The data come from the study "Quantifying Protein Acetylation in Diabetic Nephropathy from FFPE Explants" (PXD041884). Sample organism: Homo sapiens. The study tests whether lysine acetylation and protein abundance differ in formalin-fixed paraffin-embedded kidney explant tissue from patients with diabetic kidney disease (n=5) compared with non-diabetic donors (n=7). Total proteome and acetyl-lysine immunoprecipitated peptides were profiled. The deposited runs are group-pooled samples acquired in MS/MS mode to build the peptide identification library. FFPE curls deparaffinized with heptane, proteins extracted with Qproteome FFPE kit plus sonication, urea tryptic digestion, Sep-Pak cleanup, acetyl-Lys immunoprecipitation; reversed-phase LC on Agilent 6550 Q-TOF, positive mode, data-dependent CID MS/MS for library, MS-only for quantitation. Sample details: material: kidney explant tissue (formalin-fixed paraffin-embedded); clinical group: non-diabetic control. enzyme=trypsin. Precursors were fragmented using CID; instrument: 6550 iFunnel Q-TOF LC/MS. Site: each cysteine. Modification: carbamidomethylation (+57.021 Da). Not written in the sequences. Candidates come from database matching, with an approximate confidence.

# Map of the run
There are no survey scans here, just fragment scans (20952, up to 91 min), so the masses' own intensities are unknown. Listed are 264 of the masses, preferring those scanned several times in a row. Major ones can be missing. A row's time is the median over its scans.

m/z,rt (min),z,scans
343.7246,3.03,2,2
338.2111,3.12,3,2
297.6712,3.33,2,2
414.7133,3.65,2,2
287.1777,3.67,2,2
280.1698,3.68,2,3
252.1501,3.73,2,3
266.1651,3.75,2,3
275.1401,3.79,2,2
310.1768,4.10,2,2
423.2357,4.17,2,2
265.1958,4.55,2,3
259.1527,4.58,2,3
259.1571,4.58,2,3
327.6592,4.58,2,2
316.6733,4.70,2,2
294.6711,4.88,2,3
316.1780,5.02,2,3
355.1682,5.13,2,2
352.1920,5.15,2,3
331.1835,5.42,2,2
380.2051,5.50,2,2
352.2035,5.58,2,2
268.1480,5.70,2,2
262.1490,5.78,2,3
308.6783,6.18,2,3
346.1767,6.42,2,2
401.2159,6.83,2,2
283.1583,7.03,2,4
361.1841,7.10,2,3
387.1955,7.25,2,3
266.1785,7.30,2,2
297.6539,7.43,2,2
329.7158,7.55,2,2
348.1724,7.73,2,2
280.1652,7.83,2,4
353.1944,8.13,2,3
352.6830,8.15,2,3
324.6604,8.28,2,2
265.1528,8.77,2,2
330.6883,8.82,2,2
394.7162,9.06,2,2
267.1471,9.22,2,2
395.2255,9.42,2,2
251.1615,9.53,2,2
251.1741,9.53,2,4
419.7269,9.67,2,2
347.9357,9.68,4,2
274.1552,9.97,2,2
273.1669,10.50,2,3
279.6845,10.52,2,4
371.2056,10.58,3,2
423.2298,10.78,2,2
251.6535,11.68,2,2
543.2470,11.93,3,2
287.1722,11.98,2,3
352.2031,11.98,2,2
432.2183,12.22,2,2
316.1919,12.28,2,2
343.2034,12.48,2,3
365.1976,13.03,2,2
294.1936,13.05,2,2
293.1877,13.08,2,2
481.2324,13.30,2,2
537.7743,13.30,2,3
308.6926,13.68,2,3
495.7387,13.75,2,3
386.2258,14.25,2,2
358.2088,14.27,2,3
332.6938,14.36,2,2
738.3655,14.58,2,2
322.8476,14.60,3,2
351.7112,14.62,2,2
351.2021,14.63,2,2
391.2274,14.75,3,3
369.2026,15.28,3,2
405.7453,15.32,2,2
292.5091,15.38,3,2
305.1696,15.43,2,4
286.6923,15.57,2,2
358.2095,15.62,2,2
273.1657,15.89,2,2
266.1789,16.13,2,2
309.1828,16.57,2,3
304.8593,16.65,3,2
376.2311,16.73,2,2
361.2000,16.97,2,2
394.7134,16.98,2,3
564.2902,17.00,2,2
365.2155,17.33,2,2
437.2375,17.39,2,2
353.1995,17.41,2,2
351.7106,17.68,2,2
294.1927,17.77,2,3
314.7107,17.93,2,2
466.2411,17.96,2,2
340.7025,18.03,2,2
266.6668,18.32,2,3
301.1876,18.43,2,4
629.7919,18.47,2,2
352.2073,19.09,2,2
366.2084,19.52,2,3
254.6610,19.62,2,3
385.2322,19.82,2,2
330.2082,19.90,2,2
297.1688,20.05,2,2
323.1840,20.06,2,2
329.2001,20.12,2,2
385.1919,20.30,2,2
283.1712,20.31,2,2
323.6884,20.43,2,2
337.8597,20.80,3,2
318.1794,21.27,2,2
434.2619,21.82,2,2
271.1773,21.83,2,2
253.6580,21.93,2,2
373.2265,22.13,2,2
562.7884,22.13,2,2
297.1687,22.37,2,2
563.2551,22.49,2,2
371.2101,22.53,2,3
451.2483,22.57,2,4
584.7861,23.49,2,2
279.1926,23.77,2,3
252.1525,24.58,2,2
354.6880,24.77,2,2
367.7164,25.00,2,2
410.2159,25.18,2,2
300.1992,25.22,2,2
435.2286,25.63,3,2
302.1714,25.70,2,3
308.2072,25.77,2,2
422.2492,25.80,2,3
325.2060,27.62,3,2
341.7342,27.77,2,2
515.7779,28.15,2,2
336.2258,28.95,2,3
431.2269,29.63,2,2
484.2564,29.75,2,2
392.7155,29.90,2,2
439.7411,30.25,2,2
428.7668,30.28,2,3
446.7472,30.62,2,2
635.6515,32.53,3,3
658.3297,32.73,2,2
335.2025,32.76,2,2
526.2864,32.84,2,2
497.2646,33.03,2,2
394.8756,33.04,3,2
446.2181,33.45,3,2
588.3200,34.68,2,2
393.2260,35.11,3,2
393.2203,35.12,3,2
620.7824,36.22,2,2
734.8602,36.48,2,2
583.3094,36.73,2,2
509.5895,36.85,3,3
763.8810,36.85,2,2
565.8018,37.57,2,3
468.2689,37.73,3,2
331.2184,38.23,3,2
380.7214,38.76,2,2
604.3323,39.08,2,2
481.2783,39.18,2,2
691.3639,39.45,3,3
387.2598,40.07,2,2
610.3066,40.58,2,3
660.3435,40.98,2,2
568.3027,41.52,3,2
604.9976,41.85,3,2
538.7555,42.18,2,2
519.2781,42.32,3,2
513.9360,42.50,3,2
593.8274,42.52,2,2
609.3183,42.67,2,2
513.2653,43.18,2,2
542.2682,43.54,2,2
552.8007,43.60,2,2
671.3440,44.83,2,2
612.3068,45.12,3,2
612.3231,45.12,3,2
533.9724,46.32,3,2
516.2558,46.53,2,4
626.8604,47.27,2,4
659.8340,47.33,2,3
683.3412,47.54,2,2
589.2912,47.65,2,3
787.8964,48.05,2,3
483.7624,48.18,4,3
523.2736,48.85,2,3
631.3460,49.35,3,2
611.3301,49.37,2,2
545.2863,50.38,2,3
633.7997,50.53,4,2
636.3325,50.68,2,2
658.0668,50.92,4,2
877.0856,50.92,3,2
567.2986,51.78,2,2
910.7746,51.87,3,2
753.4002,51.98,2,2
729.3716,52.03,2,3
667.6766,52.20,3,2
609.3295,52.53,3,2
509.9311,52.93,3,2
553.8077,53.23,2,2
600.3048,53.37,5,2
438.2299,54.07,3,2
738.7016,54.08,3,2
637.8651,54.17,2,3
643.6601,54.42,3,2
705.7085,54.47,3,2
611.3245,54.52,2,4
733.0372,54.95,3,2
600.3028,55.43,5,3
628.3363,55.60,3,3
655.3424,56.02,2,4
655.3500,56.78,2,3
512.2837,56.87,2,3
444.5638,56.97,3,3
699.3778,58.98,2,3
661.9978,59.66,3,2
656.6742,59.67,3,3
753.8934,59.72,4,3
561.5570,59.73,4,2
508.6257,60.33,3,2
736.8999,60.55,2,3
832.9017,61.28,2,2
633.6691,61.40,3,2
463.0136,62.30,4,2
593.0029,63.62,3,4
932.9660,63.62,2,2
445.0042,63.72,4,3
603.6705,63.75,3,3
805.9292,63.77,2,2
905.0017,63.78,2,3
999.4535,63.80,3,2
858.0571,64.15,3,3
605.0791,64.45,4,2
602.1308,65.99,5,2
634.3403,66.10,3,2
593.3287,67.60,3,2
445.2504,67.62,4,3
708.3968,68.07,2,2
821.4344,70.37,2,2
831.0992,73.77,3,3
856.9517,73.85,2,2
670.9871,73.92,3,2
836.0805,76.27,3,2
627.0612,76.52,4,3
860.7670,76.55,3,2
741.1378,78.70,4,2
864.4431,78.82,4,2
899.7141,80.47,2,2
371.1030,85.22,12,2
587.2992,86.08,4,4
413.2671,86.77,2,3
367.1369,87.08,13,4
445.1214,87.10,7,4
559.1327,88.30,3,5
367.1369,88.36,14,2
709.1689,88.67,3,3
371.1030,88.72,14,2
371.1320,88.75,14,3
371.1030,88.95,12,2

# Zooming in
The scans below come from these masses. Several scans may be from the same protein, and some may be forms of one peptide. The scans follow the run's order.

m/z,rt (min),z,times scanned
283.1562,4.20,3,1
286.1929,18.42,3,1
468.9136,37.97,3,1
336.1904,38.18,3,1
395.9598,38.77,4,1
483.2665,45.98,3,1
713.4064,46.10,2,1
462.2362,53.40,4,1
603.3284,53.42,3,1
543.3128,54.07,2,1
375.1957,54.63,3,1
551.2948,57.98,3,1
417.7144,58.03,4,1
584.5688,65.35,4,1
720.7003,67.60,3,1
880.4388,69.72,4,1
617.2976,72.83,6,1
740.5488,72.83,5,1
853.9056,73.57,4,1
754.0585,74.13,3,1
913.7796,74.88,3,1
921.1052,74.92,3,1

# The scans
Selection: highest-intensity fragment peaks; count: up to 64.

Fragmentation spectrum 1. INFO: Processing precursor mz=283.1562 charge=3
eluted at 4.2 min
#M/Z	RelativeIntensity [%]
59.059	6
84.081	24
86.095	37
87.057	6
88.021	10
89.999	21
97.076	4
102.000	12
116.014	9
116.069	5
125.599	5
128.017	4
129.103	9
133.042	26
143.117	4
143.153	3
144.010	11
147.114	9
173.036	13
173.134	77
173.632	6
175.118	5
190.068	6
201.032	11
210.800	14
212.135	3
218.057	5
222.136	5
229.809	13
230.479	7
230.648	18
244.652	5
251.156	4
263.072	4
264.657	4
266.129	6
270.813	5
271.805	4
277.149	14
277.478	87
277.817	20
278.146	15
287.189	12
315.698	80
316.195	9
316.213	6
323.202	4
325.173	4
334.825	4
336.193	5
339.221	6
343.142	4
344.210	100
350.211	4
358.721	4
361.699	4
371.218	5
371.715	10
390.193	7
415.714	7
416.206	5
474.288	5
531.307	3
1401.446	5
Sequences that fit:
1) CGGIDK(me3)R - fairly high
Protein: Elongation factor 1-alpha 1 (EEF1A1, P68104) (or a close relative)
Identified fragments: 344.210 -> y_6++; 277.478 -> prec-NH3+++; 315.698 -> y_5++; 173.134 -> y_2++; 86.095 -> imm. L/I; 133.042 -> a_1; 230.648 -> y_3++; 277.149 -> prec-H2O+++; 210.800 -> y_5+++; 229.809 -> y_6+++; 287.189 -> y_4++; 190.068 -> a_2; 218.057 -> b_2; 175.118 -> y_1; 222.136 -> y_3-NH3++

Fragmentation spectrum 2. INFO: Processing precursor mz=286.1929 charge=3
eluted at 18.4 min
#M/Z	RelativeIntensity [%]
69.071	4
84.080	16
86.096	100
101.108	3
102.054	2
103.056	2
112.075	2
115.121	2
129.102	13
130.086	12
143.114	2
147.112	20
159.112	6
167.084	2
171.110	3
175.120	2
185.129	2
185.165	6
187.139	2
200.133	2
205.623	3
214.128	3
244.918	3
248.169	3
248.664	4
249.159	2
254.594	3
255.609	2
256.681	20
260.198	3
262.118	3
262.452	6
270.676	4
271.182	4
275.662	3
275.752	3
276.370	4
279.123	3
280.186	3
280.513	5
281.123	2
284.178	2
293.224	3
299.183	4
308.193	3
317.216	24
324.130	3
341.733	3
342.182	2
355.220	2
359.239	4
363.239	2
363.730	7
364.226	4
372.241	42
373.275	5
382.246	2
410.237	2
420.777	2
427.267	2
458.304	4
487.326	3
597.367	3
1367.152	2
Sequences that fit:
1) IKQGLGLK - high
Protein: Argininosuccinate synthase (ASS1, P00966)
Identified fragments: 86.096 -> imm. L/I; 372.241 -> y_7++; 317.216 -> y_3; 147.112 -> y_1; 84.080 -> imm. K-NH3; 129.102 -> y_1-H2O; 130.086 -> y_1-NH3; 363.730 -> y_7-NH3++; 159.112 -> y_3++; 280.513 -> prec-NH3+++; 270.676 -> b_5++; 171.110 -> int(GL); 280.186 -> prec-H2O+++; 205.623 -> b_4-NH3++; 597.367 -> b_6; 260.198 -> y_2; 101.108 -> imm. K; 487.326 -> y_5; 308.193 -> y_6++; 410.237 -> b_4-NH3; 427.267 -> b_4

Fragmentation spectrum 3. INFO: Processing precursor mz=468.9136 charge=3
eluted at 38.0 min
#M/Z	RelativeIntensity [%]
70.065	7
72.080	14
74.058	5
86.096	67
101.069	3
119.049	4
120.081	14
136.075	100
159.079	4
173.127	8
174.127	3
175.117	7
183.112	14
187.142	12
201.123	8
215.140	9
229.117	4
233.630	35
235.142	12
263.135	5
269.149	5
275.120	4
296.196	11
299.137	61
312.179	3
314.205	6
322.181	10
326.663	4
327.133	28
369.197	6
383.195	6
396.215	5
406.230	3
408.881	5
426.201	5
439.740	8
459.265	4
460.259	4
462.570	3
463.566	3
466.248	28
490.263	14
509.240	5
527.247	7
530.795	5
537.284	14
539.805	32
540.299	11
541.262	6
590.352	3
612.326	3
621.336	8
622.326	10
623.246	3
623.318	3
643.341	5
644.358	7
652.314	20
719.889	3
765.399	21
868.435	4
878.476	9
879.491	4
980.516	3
Sequences that fit:
1) YYVTIIDAPGHR - high
Protein: Elongation factor 1-alpha 1 (EEF1A1, P68104) (or a close relative)
Identified fragments: 136.075 -> imm. Y; 86.096 -> imm. L/I; 299.137 -> a_2; 233.630 -> y_4++; 539.805 -> y_10++; 466.248 -> y_4; 327.133 -> b_2; 765.399 -> y_7; 652.314 -> y_6; 490.263 -> y_9++; 72.080 -> imm. V; 537.284 -> y_5; 183.112 -> int(VT-H2O); 187.142 -> int(TI-CO); 296.196 -> int(VTI-H2O); 622.326 -> b_5-H2O; 215.140 -> int(TI); 878.476 -> y_8; 439.740 -> y_8++; 201.123 -> int(VT); 621.336 -> y_11++; 173.127 -> int(VT-CO); 175.117 -> y_1; 70.065 -> imm. P; 527.247 -> b_4; 314.205 -> int(VTI); 369.197 -> y_3; 509.240 -> b_4-H2O; 530.795 -> y_10-H2O++; 269.149 -> y_5++; 426.201 -> b_3; 74.058 -> imm. T; 326.663 -> y_6++; 868.435 -> b_7; 229.117 -> int(ID); 612.326 -> y_11-H2O++; 312.179 -> y_2

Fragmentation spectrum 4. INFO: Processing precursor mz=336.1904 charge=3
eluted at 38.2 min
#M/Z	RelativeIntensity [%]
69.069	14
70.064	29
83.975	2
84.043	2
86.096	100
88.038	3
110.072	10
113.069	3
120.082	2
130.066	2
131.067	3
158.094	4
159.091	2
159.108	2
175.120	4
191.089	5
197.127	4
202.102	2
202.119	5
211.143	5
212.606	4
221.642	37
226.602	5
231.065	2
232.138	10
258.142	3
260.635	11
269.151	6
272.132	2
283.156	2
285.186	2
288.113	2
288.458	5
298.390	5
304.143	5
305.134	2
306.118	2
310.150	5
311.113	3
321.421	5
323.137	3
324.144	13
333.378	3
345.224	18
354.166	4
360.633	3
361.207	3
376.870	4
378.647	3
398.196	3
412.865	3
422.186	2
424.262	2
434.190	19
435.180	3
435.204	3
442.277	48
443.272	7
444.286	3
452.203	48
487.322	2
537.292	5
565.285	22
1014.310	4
Sequences that fit:
1) HWQIPLGR - high
Protein: Aromatic-L-amino-acid decarboxylase (DDC, P20711)
Identified fragments: 86.096 -> imm. L/I; 442.277 -> y_4; 452.203 -> b_3; 221.642 -> y_4++; 70.064 -> imm. P; 565.285 -> b_4; 434.190 -> b_3-H2O; 345.224 -> y_3; 324.144 -> b_2; 110.072 -> imm. H; 232.138 -> y_2; 226.602 -> b_3++; 537.292 -> a_4; 211.143 -> int(IP); 158.094 -> y_1-NH3; 175.120 -> y_1; 435.180 -> b_3-NH3; 159.091 -> imm. W; 84.043 -> imm. Q-NH3

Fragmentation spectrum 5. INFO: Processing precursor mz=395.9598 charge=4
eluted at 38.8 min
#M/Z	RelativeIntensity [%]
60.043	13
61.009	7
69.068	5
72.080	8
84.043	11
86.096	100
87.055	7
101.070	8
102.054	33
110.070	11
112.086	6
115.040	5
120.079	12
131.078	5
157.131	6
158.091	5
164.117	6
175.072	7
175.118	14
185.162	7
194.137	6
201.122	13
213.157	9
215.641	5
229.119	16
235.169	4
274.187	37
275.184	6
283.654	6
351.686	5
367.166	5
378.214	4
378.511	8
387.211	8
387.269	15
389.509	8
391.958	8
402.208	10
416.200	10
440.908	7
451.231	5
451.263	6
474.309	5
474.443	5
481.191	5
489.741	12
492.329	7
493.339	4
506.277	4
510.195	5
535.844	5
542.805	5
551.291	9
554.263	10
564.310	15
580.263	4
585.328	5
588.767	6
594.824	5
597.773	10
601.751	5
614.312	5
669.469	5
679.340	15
Sequences that fit:
1) HVQLSHEFESLVR - high
Protein: Aromatic-L-amino-acid decarboxylase (DDC, P20711)
Identified fragments: 86.096 -> imm. L/I; 274.187 -> y_2; 102.054 -> imm. E; 387.269 -> y_3; 175.118 -> y_1; 60.043 -> imm. S; 201.122 -> int(LS); 489.741 -> b_8++; 120.079 -> imm. F; 84.043 -> imm. E-H2O; 110.070 -> imm. H; 416.200 -> b_7++; 554.263 -> b_9++; 597.773 -> b_10++; 213.157 -> int(LV); 72.080 -> imm. V; 101.070 -> imm. Q; 185.162 -> int(LV-CO); 588.767 -> b_10-H2O++; 112.086 -> imm. R-NH3; 194.137 -> y_3++; 585.328 -> y_5-H2O; 158.091 -> y_1-NH3; 474.309 -> y_4; 351.686 -> b_6++

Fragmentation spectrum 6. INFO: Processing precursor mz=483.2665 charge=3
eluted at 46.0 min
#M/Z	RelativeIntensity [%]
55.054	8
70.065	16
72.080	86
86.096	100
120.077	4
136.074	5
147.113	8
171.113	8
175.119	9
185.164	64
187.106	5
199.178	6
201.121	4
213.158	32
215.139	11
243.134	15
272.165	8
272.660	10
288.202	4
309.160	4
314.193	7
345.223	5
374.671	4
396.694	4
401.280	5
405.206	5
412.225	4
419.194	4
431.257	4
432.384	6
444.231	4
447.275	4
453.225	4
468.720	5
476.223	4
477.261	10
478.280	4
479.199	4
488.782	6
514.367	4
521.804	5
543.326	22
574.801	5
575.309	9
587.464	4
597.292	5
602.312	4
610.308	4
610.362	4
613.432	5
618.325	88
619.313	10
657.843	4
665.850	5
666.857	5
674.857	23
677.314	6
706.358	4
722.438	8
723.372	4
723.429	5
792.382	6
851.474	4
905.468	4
Sequences that fit:
1) VLSGDLGQLPTGIR with a sodium ion in place of a proton (+21.982 Da) (unlocalised) - fairly high
Protein: Phosphoenolpyruvate carboxykinase [GTP], mitochondrial (PCK2, Q16822)
Identified fragments: 86.096 -> imm. L/I; 618.325 -> y_12++; 72.080 -> imm. V; 185.164 -> a_2; 213.158 -> b_2; 674.857 -> y_13++; 543.326 -> y_5; 70.065 -> imm. P; 477.261 -> prec-H2O+++; 175.119 -> y_1; 171.113 -> int(LG); 272.165 -> y_5++; 792.382 -> b_8; 574.801 -> y_11++; 345.223 -> y_3; 665.850 -> y_13-H2O++; 201.121 -> int(LS); 288.202 -> y_2; 905.468 -> b_9

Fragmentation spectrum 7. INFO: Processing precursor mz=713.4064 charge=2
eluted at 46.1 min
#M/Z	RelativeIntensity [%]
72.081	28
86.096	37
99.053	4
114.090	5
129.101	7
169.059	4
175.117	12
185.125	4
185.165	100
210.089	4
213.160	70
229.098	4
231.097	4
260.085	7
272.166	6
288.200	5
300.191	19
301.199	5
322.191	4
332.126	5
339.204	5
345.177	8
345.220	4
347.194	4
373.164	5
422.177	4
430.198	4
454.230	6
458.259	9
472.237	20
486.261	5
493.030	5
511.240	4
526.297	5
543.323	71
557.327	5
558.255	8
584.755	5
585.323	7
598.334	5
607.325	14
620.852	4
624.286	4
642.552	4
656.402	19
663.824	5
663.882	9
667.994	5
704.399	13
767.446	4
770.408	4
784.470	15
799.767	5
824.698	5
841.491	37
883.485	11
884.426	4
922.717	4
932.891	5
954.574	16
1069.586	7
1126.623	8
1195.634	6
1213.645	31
Relative to scan 6, this peptide measures about 21.98 Da lighter. Recurring here: scan 6's b_2, y_1, y_2, y_3 and y_5. Moved by the same mass, divided by the ion's charge: scan 6's b_8 to 770.408, b_9 to 883.485, y_12++ to 607.325, y_13++ to 663.882.
Sequences that fit:
1) VLSGDLGQLPTGIR - high
Protein: Phosphoenolpyruvate carboxykinase [GTP], mitochondrial (PCK2, Q16822)
Identified fragments: 185.165 -> a_2; 543.323 -> y_5; 213.160 -> b_2; 841.491 -> y_8; 86.096 -> imm. L/I; 1213.645 -> y_12; 72.081 -> imm. V; 472.237 -> b_5; 656.402 -> y_6; 300.191 -> b_3; 954.574 -> y_9; 784.470 -> y_7; 607.325 -> y_12++; 704.399 -> prec-H2O++; 175.117 -> y_1; 883.485 -> b_9; 663.882 -> y_13++; 1126.623 -> y_11; 1069.586 -> y_10; 260.085 -> int(SGD); 585.323 -> b_6; 454.230 -> b_5-H2O; 1195.634 -> y_12-H2O; 598.334 -> y_12-H2O++; 526.297 -> y_5-NH3; 557.327 -> a_6; 339.204 -> b_4-H2O; 288.200 -> y_2; 767.446 -> y_7-NH3; 345.220 -> y_3; 770.408 -> b_8

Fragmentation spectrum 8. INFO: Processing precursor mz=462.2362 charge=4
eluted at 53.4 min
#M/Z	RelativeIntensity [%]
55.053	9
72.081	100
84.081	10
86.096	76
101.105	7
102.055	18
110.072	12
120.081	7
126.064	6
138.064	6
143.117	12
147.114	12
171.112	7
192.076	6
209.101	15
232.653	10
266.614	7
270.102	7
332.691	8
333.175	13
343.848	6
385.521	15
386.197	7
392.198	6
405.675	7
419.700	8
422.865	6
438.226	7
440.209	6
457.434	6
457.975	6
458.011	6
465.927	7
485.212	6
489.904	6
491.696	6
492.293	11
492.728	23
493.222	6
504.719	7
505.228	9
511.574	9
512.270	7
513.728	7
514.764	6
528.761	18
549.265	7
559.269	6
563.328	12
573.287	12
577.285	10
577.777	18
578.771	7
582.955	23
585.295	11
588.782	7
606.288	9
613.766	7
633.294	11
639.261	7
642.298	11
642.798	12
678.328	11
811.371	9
Sequences that fit: no peptide assigned

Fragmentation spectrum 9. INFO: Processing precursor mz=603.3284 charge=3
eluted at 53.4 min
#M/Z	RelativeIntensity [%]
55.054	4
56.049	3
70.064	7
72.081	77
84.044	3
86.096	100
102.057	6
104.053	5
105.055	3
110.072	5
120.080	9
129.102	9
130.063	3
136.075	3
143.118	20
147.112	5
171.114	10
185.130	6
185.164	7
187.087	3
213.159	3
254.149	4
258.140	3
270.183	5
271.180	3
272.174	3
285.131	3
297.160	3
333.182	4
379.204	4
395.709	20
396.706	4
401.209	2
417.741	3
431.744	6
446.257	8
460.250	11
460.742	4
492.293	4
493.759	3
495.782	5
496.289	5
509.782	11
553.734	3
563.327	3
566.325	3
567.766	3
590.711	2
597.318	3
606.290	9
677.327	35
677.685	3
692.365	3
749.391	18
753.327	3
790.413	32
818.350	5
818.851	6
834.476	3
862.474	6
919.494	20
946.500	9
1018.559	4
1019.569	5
Sequences that fit:
1) VAHALAEGLGVIACIGEK - high
Protein: Triosephosphate isomerase (TPI1, P60174)
Identified fragments: 86.096 -> imm. L/I; 72.081 -> imm. V; 677.327 -> y_6; 790.413 -> y_7; 919.494 -> b_10; 143.118 -> a_2; 395.709 -> y_7++; 749.391 -> b_8; 460.250 -> b_10++; 509.782 -> b_11++; 171.114 -> b_2; 946.500 -> y_9; 606.290 -> y_5; 129.102 -> y_1-H2O; 446.257 -> y_4; 185.164 -> int(VI-CO); 431.744 -> b_9++; 862.474 -> b_9; 147.112 -> y_1; 110.072 -> imm. H; 1019.569 -> b_11 iso1; 492.293 -> b_5; 379.204 -> b_4; 1018.559 -> b_11; 333.182 -> y_3; 213.159 -> int(VI); 597.318 -> prec-H2O+++; 563.327 -> b_6; 566.325 -> b_12++; 84.044 -> imm. E-H2O; 692.365 -> b_7; 834.476 -> a_9

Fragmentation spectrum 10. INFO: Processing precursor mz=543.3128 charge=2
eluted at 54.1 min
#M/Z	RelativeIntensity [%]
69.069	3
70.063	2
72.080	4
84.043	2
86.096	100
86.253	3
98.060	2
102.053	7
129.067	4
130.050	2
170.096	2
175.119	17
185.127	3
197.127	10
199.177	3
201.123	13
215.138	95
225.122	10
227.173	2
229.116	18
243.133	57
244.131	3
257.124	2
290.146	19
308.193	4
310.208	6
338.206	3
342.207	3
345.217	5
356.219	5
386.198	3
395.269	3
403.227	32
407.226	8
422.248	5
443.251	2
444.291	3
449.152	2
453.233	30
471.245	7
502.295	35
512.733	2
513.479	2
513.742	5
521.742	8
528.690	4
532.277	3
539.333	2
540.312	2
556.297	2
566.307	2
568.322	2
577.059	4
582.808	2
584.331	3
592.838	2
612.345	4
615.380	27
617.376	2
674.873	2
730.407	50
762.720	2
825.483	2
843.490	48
Sequences that fit:
1) EIIDLVLDR - high
Protein: Tubulin alpha-1A chain (TUBA1A, Q71U36) (or a close relative)
Identified fragments: 86.096 -> imm. L/I; 215.138 -> a_2; 243.133 -> b_2; 730.407 -> y_6; 843.490 -> y_7; 502.295 -> y_4; 403.227 -> y_3; 453.233 -> b_4-H2O; 615.380 -> y_5; 290.146 -> y_2; 229.116 -> int(ID); 175.119 -> y_1; 201.123 -> int(ID-CO); 225.122 -> b_2-H2O; 102.053 -> a_1; 471.245 -> b_4; 356.219 -> b_3; 422.248 -> y_7++; 72.080 -> imm. V; 308.193 -> y_5++; 584.331 -> b_5; 386.198 -> y_3-NH3; 338.206 -> b_3-H2O; 227.173 -> int(II); 566.307 -> b_5-H2O; 84.043 -> imm. E-H2O; 825.483 -> y_7-H2O; 443.251 -> a_4

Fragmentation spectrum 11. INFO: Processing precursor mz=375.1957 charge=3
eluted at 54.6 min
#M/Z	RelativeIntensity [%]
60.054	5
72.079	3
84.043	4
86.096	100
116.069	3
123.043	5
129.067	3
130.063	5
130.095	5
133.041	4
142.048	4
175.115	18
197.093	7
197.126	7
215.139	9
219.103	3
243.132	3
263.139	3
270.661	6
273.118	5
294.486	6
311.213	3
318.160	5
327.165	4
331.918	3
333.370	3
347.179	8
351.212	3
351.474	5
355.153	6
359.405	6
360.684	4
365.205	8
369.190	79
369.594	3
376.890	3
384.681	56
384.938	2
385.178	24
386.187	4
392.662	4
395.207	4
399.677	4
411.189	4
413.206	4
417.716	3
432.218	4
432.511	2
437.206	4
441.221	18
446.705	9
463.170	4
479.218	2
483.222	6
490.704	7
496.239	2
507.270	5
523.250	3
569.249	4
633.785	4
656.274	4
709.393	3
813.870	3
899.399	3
Sequences that fit: unknown

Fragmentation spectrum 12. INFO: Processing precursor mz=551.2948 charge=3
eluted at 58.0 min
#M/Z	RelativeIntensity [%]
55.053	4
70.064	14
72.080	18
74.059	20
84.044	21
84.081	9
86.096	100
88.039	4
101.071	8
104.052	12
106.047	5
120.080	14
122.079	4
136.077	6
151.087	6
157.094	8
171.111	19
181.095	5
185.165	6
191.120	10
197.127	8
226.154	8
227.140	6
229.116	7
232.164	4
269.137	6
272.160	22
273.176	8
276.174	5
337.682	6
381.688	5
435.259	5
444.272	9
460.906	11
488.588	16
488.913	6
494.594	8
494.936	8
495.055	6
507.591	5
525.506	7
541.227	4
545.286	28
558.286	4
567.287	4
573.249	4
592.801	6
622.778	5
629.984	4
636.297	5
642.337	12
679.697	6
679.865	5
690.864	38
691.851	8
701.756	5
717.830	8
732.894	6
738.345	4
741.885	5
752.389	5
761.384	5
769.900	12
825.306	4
Sequences that fit: unassigned

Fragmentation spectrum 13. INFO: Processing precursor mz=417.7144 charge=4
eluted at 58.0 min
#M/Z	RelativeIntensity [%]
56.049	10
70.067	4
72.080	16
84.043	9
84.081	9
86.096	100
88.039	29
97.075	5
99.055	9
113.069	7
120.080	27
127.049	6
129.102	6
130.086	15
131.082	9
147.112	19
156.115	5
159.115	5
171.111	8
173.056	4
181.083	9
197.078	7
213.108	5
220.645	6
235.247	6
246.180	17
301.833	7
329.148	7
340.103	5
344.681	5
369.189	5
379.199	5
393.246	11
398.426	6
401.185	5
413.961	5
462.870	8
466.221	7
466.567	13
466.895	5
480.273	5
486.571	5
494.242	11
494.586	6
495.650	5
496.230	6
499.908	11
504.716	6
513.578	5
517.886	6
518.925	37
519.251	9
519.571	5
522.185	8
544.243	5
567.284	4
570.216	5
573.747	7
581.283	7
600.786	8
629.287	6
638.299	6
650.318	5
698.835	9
Sequences that fit:
1) LGTPVLQALGDGDFVK + a potassium ion in place of a proton (+37.956 Da) (site open) - fairly high
Protein: Phosphoenolpyruvate carboxykinase [GTP], mitochondrial (PCK2, Q16822)
Identified fragments: 86.096 -> imm. L/I; 88.039 -> imm. D; 120.080 -> imm. F; 147.112 -> y_1; 246.180 -> y_2; 72.080 -> imm. V; 130.086 -> y_1-NH3; 393.246 -> y_3; 84.043 -> imm. Q-NH3; 84.081 -> imm. K-NH3; 698.835 -> y_13++; 171.111 -> b_2; 600.786 -> y_11++; 129.102 -> y_1-H2O; 544.243 -> y_10++; 650.318 -> y_12++

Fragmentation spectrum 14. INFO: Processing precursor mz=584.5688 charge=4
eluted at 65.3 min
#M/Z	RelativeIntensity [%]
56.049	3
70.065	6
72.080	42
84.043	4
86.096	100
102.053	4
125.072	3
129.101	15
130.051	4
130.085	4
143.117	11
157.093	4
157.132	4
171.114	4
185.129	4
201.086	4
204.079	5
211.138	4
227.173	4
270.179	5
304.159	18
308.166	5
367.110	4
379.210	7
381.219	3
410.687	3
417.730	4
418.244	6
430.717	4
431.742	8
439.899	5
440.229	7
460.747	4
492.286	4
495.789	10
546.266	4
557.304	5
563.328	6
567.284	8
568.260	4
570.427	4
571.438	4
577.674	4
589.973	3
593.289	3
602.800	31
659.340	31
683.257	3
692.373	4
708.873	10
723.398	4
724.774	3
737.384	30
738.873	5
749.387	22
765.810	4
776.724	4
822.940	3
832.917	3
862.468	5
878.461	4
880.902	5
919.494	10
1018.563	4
Compared with scan 9, this peptide measures about 527.28 Da heavier. The peaks in common include scan 9's b_5, b_6, b_7, b_8, b_9, b_9++, b_10 and b_11. Shifted by that mass, divided by the ion's charge: that scan's y_7++ to 659.340 (y_11++ here).
Sequences that fit:
1) VAHALAEGLGVIACIGEK(me)LDER - low
2) VAHALAEGLGVIACIGE(me)KLDER - very low
3) VAHALAEGLGVIACIGEKLD(me)ER - very low
The fragments leave the site open.
Protein: Triosephosphate isomerase (TPI1, P60174)
Identified fragments (top candidate): 86.096 -> imm. L/I; 72.080 -> imm. V; 659.340 -> y_11++; 602.800 -> y_10++; 737.384 -> y_13++; 749.387 -> b_8; 304.159 -> y_2; 143.117 -> a_2; 708.873 -> y_12++; 919.494 -> b_10; 567.284 -> y_9++; 431.742 -> b_9++; 379.210 -> b_4; 440.229 -> y_11+++ iso1; 563.328 -> b_6; 439.899 -> y_11+++; 862.468 -> b_9; 270.179 -> int(LGV); 692.373 -> b_7; 171.114 -> b_2; 201.086 -> int(AE); 84.043 -> imm. E-H2O; 102.053 -> imm. E; 1018.563 -> b_11; 157.132 -> int(AL-CO); 185.129 -> int(AL); 492.286 -> b_5; 878.461 -> y_16-NH3++

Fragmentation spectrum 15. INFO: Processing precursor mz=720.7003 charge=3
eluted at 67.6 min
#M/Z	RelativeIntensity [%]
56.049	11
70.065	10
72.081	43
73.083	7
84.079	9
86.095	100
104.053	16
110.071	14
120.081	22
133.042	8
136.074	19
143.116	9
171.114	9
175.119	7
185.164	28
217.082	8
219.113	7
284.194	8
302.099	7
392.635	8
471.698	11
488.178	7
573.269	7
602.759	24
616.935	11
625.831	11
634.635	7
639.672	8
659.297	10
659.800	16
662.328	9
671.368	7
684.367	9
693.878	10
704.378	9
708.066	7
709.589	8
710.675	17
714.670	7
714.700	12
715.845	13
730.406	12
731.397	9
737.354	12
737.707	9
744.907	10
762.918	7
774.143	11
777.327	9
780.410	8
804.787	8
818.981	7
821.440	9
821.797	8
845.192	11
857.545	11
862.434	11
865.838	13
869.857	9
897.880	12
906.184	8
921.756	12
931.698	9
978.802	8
Sequences that fit:
1) DEGWLAEHMLILGITSPAGK with a sodium ion in place of a proton (+21.982 Da) (unlocalised) - very low
Protein: Phosphoenolpyruvate carboxykinase [GTP], mitochondrial (PCK2, Q16822), if the peptide is right
Identified fragments: 86.095 -> imm. L/I; 602.759 -> b_10++; 104.053 -> imm. M; 110.071 -> imm. H; 715.845 -> b_12++; 714.700 -> prec-H2O+++; 730.406 -> y_8; 471.698 -> b_8-H2O++; 70.065 -> imm. P; 744.907 -> y_14++; 659.297 -> b_11++; 217.082 -> a_2; 780.410 -> y_15++; 302.099 -> b_3; 488.178 -> b_4

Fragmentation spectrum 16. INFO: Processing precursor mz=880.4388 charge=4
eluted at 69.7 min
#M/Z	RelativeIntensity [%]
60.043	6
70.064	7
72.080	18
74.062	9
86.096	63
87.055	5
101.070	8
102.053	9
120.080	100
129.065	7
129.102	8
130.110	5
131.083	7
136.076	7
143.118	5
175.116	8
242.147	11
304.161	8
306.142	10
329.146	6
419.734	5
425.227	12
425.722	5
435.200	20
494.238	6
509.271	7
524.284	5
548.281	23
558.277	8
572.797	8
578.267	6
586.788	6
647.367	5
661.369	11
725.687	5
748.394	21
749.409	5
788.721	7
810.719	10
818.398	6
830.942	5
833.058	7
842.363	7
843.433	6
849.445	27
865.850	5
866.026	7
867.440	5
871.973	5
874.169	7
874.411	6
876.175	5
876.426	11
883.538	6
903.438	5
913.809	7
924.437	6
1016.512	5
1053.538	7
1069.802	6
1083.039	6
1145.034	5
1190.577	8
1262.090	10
Sequences that fit:
1) KLADQCTGLQGFLVFHSFGGGTGSGFTSLLMER - fairly high
Protein: Tubulin alpha-1A chain (TUBA1A, Q71U36) (or a close relative)
Identified fragments: 120.080 -> imm. F; 86.096 -> imm. L/I; 849.445 -> y_7; 548.281 -> y_4; 748.394 -> y_6; 435.200 -> y_3; 72.080 -> imm. V; 425.227 -> y_7++; 661.369 -> y_5; 242.147 -> int(LQ); 876.426 -> prec-NH3++++ iso1; 1262.090 -> b_25++; 306.142 -> int(GFT); 102.053 -> imm. E; 558.277 -> b_10++; 304.161 -> y_2; 101.070 -> imm. Q; 175.116 -> y_1; 1053.538 -> y_9; 924.437 -> b_27+++; 578.267 -> b_11-NH3++; 586.788 -> b_11++; 874.411 -> b_8; 60.043 -> imm. S; 1016.512 -> b_18-H2O++; 830.942 -> b_15-H2O++; 876.175 -> prec-NH3++++

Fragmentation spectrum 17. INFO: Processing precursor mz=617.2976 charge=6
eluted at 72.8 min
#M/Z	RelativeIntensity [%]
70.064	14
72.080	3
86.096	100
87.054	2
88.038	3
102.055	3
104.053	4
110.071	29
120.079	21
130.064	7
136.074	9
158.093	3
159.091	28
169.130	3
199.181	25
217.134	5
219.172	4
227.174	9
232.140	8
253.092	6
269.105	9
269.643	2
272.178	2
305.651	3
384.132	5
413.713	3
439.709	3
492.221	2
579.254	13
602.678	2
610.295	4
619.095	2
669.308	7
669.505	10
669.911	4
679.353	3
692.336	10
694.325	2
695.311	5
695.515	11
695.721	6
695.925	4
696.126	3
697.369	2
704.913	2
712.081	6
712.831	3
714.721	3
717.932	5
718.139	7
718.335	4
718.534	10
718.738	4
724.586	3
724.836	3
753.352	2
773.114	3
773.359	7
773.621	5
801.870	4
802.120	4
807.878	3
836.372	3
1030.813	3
Sequences that fit:
1) IIMHDPFAMRPFFGYNFGHYLEHWLSMEGR - fairly high
Protein: Phosphoenolpyruvate carboxykinase [GTP], mitochondrial (PCK2, Q16822)
Identified fragments: 86.096 -> imm. L/I; 110.071 -> imm. H; 159.091 -> imm. W; 199.181 -> a_2; 120.079 -> imm. F; 70.064 -> imm. P; 579.254 -> y_5; 692.336 -> y_6; 269.105 -> int(MH); 227.174 -> b_2; 136.074 -> imm. Y; 232.140 -> y_2; 253.092 -> int(HD); 384.132 -> int(MHD); 104.053 -> imm. M; 610.295 -> b_5; 88.038 -> imm. D; 305.651 -> b_5++; 439.709 -> y_7++; 158.093 -> y_1-NH3; 807.878 -> y_13++; 102.055 -> imm. E; 492.221 -> y_4; 87.054 -> imm. N

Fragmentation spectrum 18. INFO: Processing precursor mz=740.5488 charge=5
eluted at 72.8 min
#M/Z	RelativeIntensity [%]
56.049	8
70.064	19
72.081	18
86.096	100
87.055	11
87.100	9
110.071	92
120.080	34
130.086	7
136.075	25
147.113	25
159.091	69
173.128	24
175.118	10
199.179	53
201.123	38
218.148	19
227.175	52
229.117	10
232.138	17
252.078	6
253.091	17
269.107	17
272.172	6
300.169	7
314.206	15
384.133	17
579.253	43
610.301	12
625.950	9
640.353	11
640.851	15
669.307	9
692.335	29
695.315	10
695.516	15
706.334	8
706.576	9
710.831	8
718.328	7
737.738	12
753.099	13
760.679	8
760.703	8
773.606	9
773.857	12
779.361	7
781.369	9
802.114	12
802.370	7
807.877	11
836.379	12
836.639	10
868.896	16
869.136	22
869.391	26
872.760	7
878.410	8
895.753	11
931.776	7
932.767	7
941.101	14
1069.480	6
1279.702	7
Same neutral mass as scan 17, at another charge and at about the same time. Recurring here: scan 17's b_2, b_5, y_2, y_5, y_6 and y_13++.
Sequences that fit:
1) IIMHDPFAMRPFFGYNFGHYLEHWLSMEGR - fairly high
Protein: Phosphoenolpyruvate carboxykinase [GTP], mitochondrial (PCK2, Q16822)
Identified fragments: 86.096 -> imm. L/I; 110.071 -> imm. H; 159.091 -> imm. W; 199.179 -> a_2; 227.175 -> b_2; 579.253 -> y_5; 201.123 -> int(LS); 120.080 -> imm. F; 692.335 -> y_6; 136.075 -> imm. Y; 173.128 -> int(LS-CO); 70.064 -> imm. P; 384.133 -> int(MHD); 253.091 -> int(HD); 232.138 -> y_2; 269.107 -> int(MH); 695.516 -> y_28^5 iso1; 941.101 -> b_23+++; 610.301 -> b_5; 807.877 -> y_13++; 87.055 -> imm. N; 695.315 -> y_28^5; 175.118 -> y_1; 625.950 -> y_15+++; 87.100 -> imm. L/I iso1; 710.831 -> y_11++; 878.410 -> y_7; 300.169 -> int(WL); 779.361 -> y_12++; 272.172 -> int(WL-CO)

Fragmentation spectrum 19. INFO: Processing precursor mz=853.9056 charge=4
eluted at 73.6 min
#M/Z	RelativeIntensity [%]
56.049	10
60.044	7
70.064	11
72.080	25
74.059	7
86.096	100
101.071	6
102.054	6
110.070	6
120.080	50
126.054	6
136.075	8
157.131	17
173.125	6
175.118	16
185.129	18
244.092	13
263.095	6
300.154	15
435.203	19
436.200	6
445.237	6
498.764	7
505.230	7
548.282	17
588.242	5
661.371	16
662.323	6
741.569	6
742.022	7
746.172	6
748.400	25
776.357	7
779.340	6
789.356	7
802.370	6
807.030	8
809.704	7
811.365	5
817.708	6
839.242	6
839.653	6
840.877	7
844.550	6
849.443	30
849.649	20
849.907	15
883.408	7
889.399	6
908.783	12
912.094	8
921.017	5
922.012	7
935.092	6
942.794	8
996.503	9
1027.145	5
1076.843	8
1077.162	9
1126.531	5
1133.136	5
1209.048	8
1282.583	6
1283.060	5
Sequences that fit: unassigned

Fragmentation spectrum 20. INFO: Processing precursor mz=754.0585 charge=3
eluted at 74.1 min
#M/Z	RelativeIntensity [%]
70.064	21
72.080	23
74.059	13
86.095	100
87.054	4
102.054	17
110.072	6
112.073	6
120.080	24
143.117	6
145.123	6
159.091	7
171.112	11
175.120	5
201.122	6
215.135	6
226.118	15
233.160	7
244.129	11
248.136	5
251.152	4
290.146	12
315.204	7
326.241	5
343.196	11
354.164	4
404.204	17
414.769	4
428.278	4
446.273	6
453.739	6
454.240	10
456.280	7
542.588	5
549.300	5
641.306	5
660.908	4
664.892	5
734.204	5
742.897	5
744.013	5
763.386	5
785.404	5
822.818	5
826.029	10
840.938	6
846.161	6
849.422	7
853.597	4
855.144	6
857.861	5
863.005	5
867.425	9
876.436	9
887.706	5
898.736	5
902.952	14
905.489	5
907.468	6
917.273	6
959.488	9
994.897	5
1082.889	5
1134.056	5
Sequences that fit:
1) GSVVLAYSGGLDTSCILVWLK, carrying a sodium ion in place of a proton (+21.982 Da) at an undetermined site - low
Protein: Argininosuccinate synthase (ASS1, P00966), if the peptide is right
Identified fragments: 86.095 -> imm. L/I; 72.080 -> imm. V; 226.118 -> b_3-H2O; 902.952 -> y_16++; 74.059 -> y_1++; 244.129 -> b_3; 343.196 -> b_4; 867.425 -> y_15++; 959.488 -> y_17++; 159.091 -> imm. W; 456.280 -> b_5; 315.204 -> a_4; 446.273 -> y_3; 326.241 -> int(ILV)

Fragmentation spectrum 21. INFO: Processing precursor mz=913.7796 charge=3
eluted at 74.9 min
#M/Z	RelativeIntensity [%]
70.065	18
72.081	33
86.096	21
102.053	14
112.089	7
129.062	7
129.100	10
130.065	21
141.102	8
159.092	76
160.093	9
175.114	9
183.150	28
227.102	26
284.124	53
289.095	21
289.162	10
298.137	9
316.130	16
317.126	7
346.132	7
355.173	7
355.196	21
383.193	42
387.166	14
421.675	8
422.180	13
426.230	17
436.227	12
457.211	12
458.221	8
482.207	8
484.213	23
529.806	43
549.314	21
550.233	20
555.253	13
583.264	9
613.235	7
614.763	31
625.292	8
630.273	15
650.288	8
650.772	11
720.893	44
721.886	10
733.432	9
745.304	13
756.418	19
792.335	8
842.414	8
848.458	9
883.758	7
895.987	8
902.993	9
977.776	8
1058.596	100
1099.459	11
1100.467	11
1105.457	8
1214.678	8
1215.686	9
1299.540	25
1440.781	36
Sequences that fit:
1) QCPIMDPAWEAPEGVPIDAIIFGGR - high
Protein: Phosphoenolpyruvate carboxykinase [GTP], mitochondrial (PCK2, Q16822)
Identified fragments: 1058.596 -> y_10; 159.092 -> imm. W; 284.124 -> int(DPA); 720.893 -> y_14++; 529.806 -> y_10++; 383.193 -> int(PEGV); 1440.781 -> y_14; 72.081 -> imm. V; 227.102 -> int(PE); 1299.540 -> b_11; 289.095 -> b_2; 86.096 -> imm. L/I; 549.314 -> y_5; 756.418 -> y_15++; 70.065 -> imm. P; 316.130 -> int(WE); 630.273 -> b_5; 387.166 -> int(AWE); 102.053 -> imm. E; 555.253 -> int(PAWEA); 745.304 -> b_6; 436.227 -> y_4; 457.211 -> int(PIMD); 1100.467 -> b_9 iso1; 1099.459 -> b_9; 289.162 -> y_3; 1215.686 -> y_12 iso1; 298.137 -> int(EAP); 733.432 -> y_7; 848.458 -> y_8; 1214.678 -> y_12; 482.207 -> b_4-NH3; 613.235 -> b_5-NH3; 355.173 -> int(PAW)

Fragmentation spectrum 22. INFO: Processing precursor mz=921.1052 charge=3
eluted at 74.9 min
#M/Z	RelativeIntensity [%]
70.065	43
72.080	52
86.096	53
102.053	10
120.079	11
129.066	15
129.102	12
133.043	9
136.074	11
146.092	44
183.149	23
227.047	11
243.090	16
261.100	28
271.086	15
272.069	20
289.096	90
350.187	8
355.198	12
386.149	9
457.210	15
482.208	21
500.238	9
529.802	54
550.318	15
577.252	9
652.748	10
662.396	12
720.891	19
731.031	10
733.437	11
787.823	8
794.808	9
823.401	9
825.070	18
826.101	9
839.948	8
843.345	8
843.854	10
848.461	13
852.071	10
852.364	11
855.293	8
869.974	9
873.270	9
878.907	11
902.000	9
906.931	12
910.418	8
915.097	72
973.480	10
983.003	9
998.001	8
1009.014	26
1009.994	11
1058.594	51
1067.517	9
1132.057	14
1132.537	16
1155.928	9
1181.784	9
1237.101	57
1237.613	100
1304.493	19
Sequences that fit:
1) QCPIMDPAWEAPEGVPIDAIIFGGR, carrying a sodium ion in place of a proton (+21.982 Da) at an undetermined site - low
Protein: Phosphoenolpyruvate carboxykinase [GTP], mitochondrial (PCK2, Q16822), if the peptide is right
Identified fragments: 1237.613 -> y_23++ iso1; 289.096 -> b_2; 915.097 -> prec-H2O+++; 1237.101 -> y_23++; 529.802 -> y_10++; 86.096 -> imm. L/I; 72.080 -> imm. V; 1058.594 -> y_10; 70.065 -> imm. P; 261.100 -> a_2; 1009.014 -> y_19++; 482.208 -> b_4-NH3; 272.069 -> b_2-NH3; 1304.493 -> b_11-NH3; 720.891 -> y_14++; 271.086 -> b_2-H2O; 457.210 -> int(PIMD); 1132.057 -> y_21++; 848.461 -> y_8; 662.396 -> y_6; 120.079 -> imm. F; 733.437 -> y_7; 102.053 -> imm. E; 823.401 -> y_16-NH3++; 386.149 -> b_3; 133.043 -> imm. C(cam)

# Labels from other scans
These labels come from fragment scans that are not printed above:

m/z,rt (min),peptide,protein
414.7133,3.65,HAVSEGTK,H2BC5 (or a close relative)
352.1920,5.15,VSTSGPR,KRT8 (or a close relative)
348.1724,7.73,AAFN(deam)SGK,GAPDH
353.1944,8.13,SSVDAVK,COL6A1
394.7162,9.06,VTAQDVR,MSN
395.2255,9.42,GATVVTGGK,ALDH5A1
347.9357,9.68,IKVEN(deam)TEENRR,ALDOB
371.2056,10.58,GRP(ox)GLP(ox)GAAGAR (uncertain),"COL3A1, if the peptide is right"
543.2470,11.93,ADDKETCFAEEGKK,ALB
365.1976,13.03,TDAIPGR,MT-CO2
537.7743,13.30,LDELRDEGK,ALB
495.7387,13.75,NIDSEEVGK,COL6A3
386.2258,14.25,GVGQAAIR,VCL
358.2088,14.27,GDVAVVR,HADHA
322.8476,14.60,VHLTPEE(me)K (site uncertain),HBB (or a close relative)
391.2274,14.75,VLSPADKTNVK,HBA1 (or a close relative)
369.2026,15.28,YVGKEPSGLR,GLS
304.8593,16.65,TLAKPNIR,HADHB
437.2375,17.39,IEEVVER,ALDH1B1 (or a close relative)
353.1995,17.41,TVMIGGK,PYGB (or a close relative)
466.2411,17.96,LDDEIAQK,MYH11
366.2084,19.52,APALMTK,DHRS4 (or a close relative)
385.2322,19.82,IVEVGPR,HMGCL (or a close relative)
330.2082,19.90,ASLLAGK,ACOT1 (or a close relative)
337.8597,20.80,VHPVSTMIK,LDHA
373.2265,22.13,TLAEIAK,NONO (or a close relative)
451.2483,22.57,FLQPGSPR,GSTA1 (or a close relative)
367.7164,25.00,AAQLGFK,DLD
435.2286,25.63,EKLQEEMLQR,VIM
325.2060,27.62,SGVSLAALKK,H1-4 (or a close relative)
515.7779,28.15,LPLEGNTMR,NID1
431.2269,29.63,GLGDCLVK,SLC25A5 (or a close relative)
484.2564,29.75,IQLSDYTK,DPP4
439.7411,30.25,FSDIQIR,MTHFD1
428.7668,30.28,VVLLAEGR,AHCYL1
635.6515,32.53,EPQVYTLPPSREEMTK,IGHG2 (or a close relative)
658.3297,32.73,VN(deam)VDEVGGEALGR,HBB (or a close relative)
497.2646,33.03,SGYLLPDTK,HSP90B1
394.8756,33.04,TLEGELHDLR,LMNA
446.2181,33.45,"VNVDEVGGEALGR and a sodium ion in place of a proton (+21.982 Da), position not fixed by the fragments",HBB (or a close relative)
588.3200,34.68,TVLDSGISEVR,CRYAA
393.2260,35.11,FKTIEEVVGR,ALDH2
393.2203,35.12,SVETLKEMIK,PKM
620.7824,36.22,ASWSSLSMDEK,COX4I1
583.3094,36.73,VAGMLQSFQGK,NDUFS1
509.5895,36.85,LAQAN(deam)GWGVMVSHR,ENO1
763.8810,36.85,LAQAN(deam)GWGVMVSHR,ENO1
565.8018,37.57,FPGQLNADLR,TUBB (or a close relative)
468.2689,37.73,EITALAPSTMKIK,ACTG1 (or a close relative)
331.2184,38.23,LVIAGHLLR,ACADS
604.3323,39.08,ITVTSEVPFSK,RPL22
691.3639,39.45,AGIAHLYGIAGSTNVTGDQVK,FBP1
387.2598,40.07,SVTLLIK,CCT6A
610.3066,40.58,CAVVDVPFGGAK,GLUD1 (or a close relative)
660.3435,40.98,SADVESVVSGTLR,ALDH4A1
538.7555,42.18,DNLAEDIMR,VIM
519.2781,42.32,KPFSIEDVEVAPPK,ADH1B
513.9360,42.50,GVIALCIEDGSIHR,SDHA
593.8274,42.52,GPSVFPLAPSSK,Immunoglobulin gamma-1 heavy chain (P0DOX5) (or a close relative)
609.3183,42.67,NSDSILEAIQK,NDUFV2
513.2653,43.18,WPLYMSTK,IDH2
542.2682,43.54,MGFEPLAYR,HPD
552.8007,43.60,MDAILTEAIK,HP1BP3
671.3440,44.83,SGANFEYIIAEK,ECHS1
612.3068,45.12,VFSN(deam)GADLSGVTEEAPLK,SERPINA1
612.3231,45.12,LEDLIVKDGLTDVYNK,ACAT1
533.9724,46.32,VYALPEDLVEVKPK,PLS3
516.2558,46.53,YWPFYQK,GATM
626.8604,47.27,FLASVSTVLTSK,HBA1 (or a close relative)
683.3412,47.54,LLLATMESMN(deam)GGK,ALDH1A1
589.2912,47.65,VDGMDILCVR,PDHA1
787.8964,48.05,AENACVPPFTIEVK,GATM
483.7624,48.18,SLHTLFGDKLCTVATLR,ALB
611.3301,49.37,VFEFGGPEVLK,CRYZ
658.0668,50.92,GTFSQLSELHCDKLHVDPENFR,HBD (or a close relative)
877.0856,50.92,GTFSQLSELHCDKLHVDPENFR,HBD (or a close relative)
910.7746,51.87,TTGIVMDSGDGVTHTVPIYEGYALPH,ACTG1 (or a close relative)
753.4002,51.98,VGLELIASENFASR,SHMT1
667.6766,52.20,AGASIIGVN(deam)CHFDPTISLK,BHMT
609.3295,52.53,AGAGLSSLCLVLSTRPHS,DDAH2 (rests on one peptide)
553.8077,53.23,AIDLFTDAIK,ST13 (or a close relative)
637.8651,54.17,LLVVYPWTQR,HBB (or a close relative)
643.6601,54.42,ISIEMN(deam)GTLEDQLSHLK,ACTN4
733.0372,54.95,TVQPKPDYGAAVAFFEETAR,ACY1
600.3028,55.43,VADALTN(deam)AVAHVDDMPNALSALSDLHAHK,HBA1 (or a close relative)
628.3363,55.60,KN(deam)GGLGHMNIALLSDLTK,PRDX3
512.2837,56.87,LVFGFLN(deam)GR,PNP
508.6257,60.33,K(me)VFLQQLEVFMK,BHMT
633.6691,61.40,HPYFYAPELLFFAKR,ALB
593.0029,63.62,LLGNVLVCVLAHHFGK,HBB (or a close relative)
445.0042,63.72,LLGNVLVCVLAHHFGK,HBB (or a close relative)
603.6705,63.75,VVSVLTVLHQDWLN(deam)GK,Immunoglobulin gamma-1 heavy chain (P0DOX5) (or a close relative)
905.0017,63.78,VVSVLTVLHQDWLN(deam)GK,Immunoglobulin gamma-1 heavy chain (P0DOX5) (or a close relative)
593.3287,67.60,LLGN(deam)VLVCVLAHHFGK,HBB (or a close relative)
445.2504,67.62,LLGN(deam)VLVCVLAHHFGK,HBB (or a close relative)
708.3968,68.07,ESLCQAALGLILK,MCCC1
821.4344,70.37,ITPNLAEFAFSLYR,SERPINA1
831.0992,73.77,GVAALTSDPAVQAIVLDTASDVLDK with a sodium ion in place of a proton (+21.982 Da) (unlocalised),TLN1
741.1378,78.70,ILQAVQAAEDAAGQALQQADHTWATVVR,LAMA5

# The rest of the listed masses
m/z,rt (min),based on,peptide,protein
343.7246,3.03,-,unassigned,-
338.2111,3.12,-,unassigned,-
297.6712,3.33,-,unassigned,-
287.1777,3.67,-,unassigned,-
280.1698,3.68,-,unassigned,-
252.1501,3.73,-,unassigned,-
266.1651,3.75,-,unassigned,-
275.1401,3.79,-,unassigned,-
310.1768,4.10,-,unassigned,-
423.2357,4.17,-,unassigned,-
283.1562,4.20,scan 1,CGGIDK(me3)R,EEF1A1 (or a close relative)
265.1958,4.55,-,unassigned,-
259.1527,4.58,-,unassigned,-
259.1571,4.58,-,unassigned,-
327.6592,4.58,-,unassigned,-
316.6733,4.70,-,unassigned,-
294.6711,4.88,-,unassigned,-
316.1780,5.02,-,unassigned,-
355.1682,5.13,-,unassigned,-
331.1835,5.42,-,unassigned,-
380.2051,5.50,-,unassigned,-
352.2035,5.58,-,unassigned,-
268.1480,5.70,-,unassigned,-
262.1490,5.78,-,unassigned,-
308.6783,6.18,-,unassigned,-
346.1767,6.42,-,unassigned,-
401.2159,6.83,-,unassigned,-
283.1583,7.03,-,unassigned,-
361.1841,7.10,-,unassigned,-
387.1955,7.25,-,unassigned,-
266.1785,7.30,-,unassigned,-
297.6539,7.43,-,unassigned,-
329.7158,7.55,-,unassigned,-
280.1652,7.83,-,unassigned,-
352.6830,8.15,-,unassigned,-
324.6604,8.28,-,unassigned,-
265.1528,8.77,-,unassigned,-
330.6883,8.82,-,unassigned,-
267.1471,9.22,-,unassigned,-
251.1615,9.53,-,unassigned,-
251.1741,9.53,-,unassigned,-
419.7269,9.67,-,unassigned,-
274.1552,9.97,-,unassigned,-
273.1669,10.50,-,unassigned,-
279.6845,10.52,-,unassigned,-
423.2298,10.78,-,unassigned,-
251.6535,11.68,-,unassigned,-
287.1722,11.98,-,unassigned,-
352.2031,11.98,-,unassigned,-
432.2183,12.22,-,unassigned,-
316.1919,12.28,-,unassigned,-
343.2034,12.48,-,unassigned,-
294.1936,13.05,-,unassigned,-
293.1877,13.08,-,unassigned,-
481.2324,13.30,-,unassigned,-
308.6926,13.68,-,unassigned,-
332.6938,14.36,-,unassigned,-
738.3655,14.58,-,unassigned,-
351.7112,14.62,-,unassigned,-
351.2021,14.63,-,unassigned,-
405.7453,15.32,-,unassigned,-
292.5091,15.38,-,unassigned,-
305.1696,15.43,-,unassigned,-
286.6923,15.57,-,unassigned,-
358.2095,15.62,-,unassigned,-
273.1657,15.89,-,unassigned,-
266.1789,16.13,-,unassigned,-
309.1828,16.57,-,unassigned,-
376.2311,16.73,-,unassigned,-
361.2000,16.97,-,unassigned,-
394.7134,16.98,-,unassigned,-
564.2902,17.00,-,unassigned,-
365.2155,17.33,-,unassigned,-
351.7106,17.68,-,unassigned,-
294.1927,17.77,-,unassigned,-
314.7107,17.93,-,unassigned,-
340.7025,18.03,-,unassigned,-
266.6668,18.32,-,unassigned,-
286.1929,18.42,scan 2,IKQGLGLK,ASS1
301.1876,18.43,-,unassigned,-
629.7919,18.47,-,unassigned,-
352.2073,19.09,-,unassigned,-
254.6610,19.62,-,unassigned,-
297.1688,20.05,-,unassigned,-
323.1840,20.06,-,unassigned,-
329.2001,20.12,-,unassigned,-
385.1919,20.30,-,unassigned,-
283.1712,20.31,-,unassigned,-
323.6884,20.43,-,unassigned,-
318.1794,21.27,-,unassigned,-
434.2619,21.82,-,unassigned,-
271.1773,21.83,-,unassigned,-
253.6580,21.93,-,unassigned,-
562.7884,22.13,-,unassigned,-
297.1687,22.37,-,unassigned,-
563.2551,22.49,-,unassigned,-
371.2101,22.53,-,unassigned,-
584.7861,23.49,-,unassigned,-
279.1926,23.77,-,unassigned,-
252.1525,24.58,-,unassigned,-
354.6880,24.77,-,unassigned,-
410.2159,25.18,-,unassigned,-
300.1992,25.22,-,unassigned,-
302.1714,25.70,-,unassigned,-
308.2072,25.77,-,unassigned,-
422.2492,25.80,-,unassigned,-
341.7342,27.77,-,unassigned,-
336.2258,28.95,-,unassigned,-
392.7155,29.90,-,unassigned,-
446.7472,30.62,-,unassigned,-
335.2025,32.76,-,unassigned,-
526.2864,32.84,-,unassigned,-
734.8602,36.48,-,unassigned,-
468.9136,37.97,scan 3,YYVTIIDAPGHR,EEF1A1 (or a close relative)
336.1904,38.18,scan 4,HWQIPLGR,DDC
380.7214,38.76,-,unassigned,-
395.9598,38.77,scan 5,HVQLSHEFESLVR,DDC
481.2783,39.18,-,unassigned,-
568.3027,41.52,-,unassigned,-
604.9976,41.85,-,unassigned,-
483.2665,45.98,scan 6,"VLSGDLGQLPTGIR, carrying a sodium ion in place of a proton (+21.982 Da) at an undetermined site",PCK2
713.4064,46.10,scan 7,VLSGDLGQLPTGIR,PCK2
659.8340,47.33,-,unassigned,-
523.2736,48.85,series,"likely an ethoxylated polymer, in a series 44.026 Da apart in neutral mass",-
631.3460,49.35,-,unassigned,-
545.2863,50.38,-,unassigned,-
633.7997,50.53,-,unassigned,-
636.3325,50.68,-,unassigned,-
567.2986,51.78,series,"likely an ethoxylated polymer, in a series 44.026 Da apart in neutral mass",-
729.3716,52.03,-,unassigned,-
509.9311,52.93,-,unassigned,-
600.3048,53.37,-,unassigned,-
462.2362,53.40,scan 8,unassigned,-
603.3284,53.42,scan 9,VAHALAEGLGVIACIGEK,TPI1
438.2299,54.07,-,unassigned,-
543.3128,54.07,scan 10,EIIDLVLDR,TUBA1A (or a close relative)
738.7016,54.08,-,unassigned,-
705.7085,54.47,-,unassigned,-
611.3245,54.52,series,"likely an ethoxylated polymer, in a series 44.026 Da apart in neutral mass",-
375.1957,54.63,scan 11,unassigned,-
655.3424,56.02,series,"likely an ethoxylated polymer, in a series 44.026 Da apart in neutral mass",-
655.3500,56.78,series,"likely an ethoxylated polymer, in a series 44.026 Da apart in neutral mass",-
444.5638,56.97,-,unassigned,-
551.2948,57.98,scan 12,unassigned,-
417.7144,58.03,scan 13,LGTPVLQALGDGDFVK + a potassium ion in place of a proton (+37.956 Da) (site open),PCK2
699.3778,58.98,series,"likely an ethoxylated polymer, in a series 44.026 Da apart in neutral mass",-
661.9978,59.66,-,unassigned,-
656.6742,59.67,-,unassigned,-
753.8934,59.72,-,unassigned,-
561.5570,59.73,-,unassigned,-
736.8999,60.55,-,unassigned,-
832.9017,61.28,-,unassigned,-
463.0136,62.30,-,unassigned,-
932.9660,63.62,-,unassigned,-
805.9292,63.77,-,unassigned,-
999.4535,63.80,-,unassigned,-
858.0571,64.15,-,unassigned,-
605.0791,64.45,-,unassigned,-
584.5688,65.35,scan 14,VAHALAEGLGVIACIGEK(me)LDER (site uncertain),TPI1
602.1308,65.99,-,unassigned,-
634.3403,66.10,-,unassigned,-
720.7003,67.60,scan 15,DEGWLAEHMLILGITSPAGK with a sodium ion in place of a proton (+21.982 Da) (unlocalised) (only a guess),"PCK2, if the peptide is right"
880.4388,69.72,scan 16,KLADQCTGLQGFLVFHSFGGGTGSGFTSLLMER,TUBA1A (or a close relative)
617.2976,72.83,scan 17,IIMHDPFAMRPFFGYNFGHYLEHWLSMEGR,PCK2
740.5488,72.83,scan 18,IIMHDPFAMRPFFGYNFGHYLEHWLSMEGR,PCK2
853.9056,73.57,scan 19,unassigned,-
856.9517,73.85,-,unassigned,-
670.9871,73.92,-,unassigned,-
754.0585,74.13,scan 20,GSVVLAYSGGLDTSCILVWLK with a sodium ion in place of a proton (+21.982 Da) (unlocalised) (only a guess),"ASS1, if the peptide is right"
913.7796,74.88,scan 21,QCPIMDPAWEAPEGVPIDAIIFGGR,PCK2
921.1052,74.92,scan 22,QCPIMDPAWEAPEGVPIDAIIFGGR with a sodium ion in place of a proton (+21.982 Da) (unlocalised) (only a guess),"PCK2, if the peptide is right"
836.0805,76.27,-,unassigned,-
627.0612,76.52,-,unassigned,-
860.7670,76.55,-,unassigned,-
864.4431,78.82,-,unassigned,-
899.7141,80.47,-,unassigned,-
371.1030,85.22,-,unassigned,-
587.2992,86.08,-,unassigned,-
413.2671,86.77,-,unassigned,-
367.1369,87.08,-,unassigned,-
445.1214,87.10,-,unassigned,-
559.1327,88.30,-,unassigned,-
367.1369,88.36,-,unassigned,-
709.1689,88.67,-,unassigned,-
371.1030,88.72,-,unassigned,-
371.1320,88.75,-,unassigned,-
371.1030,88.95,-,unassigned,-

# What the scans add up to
- Scans 1 and 3: 2 peptides of Elongation factor 1-alpha 1 (EEF1A1, P68104). These scans cover residues 31-37 and 85-96 of its 462 residues. Each could also come from a close relative.
- Scans 4 and 5: 2 peptides of Aromatic-L-amino-acid decarboxylase (DDC, P20711). These scans cover residues 348-355 and 381-393 of its 480 residues.
- Scans 6, 7, 13, 17, 18 and 21: 4 peptides of Phosphoenolpyruvate carboxykinase [GTP], mitochondrial (PCK2, Q16822). These scans cover residues 32-45, 194-209, 430-454 and 492-521 of its 640 residues. Scans 15 and 22 may belong here too.
- Scans 9 and 14: 2 peptides of Triosephosphate isomerase (TPI1, P60174). These scans cover residues 114-135 of its 249 residues.
- Scans 10 and 16: 2 peptides of Tubulin alpha-1A chain (TUBA1A, Q71U36). These scans cover residues 113-121 and 124-156 of its 451 residues. Each could also come from a close relative.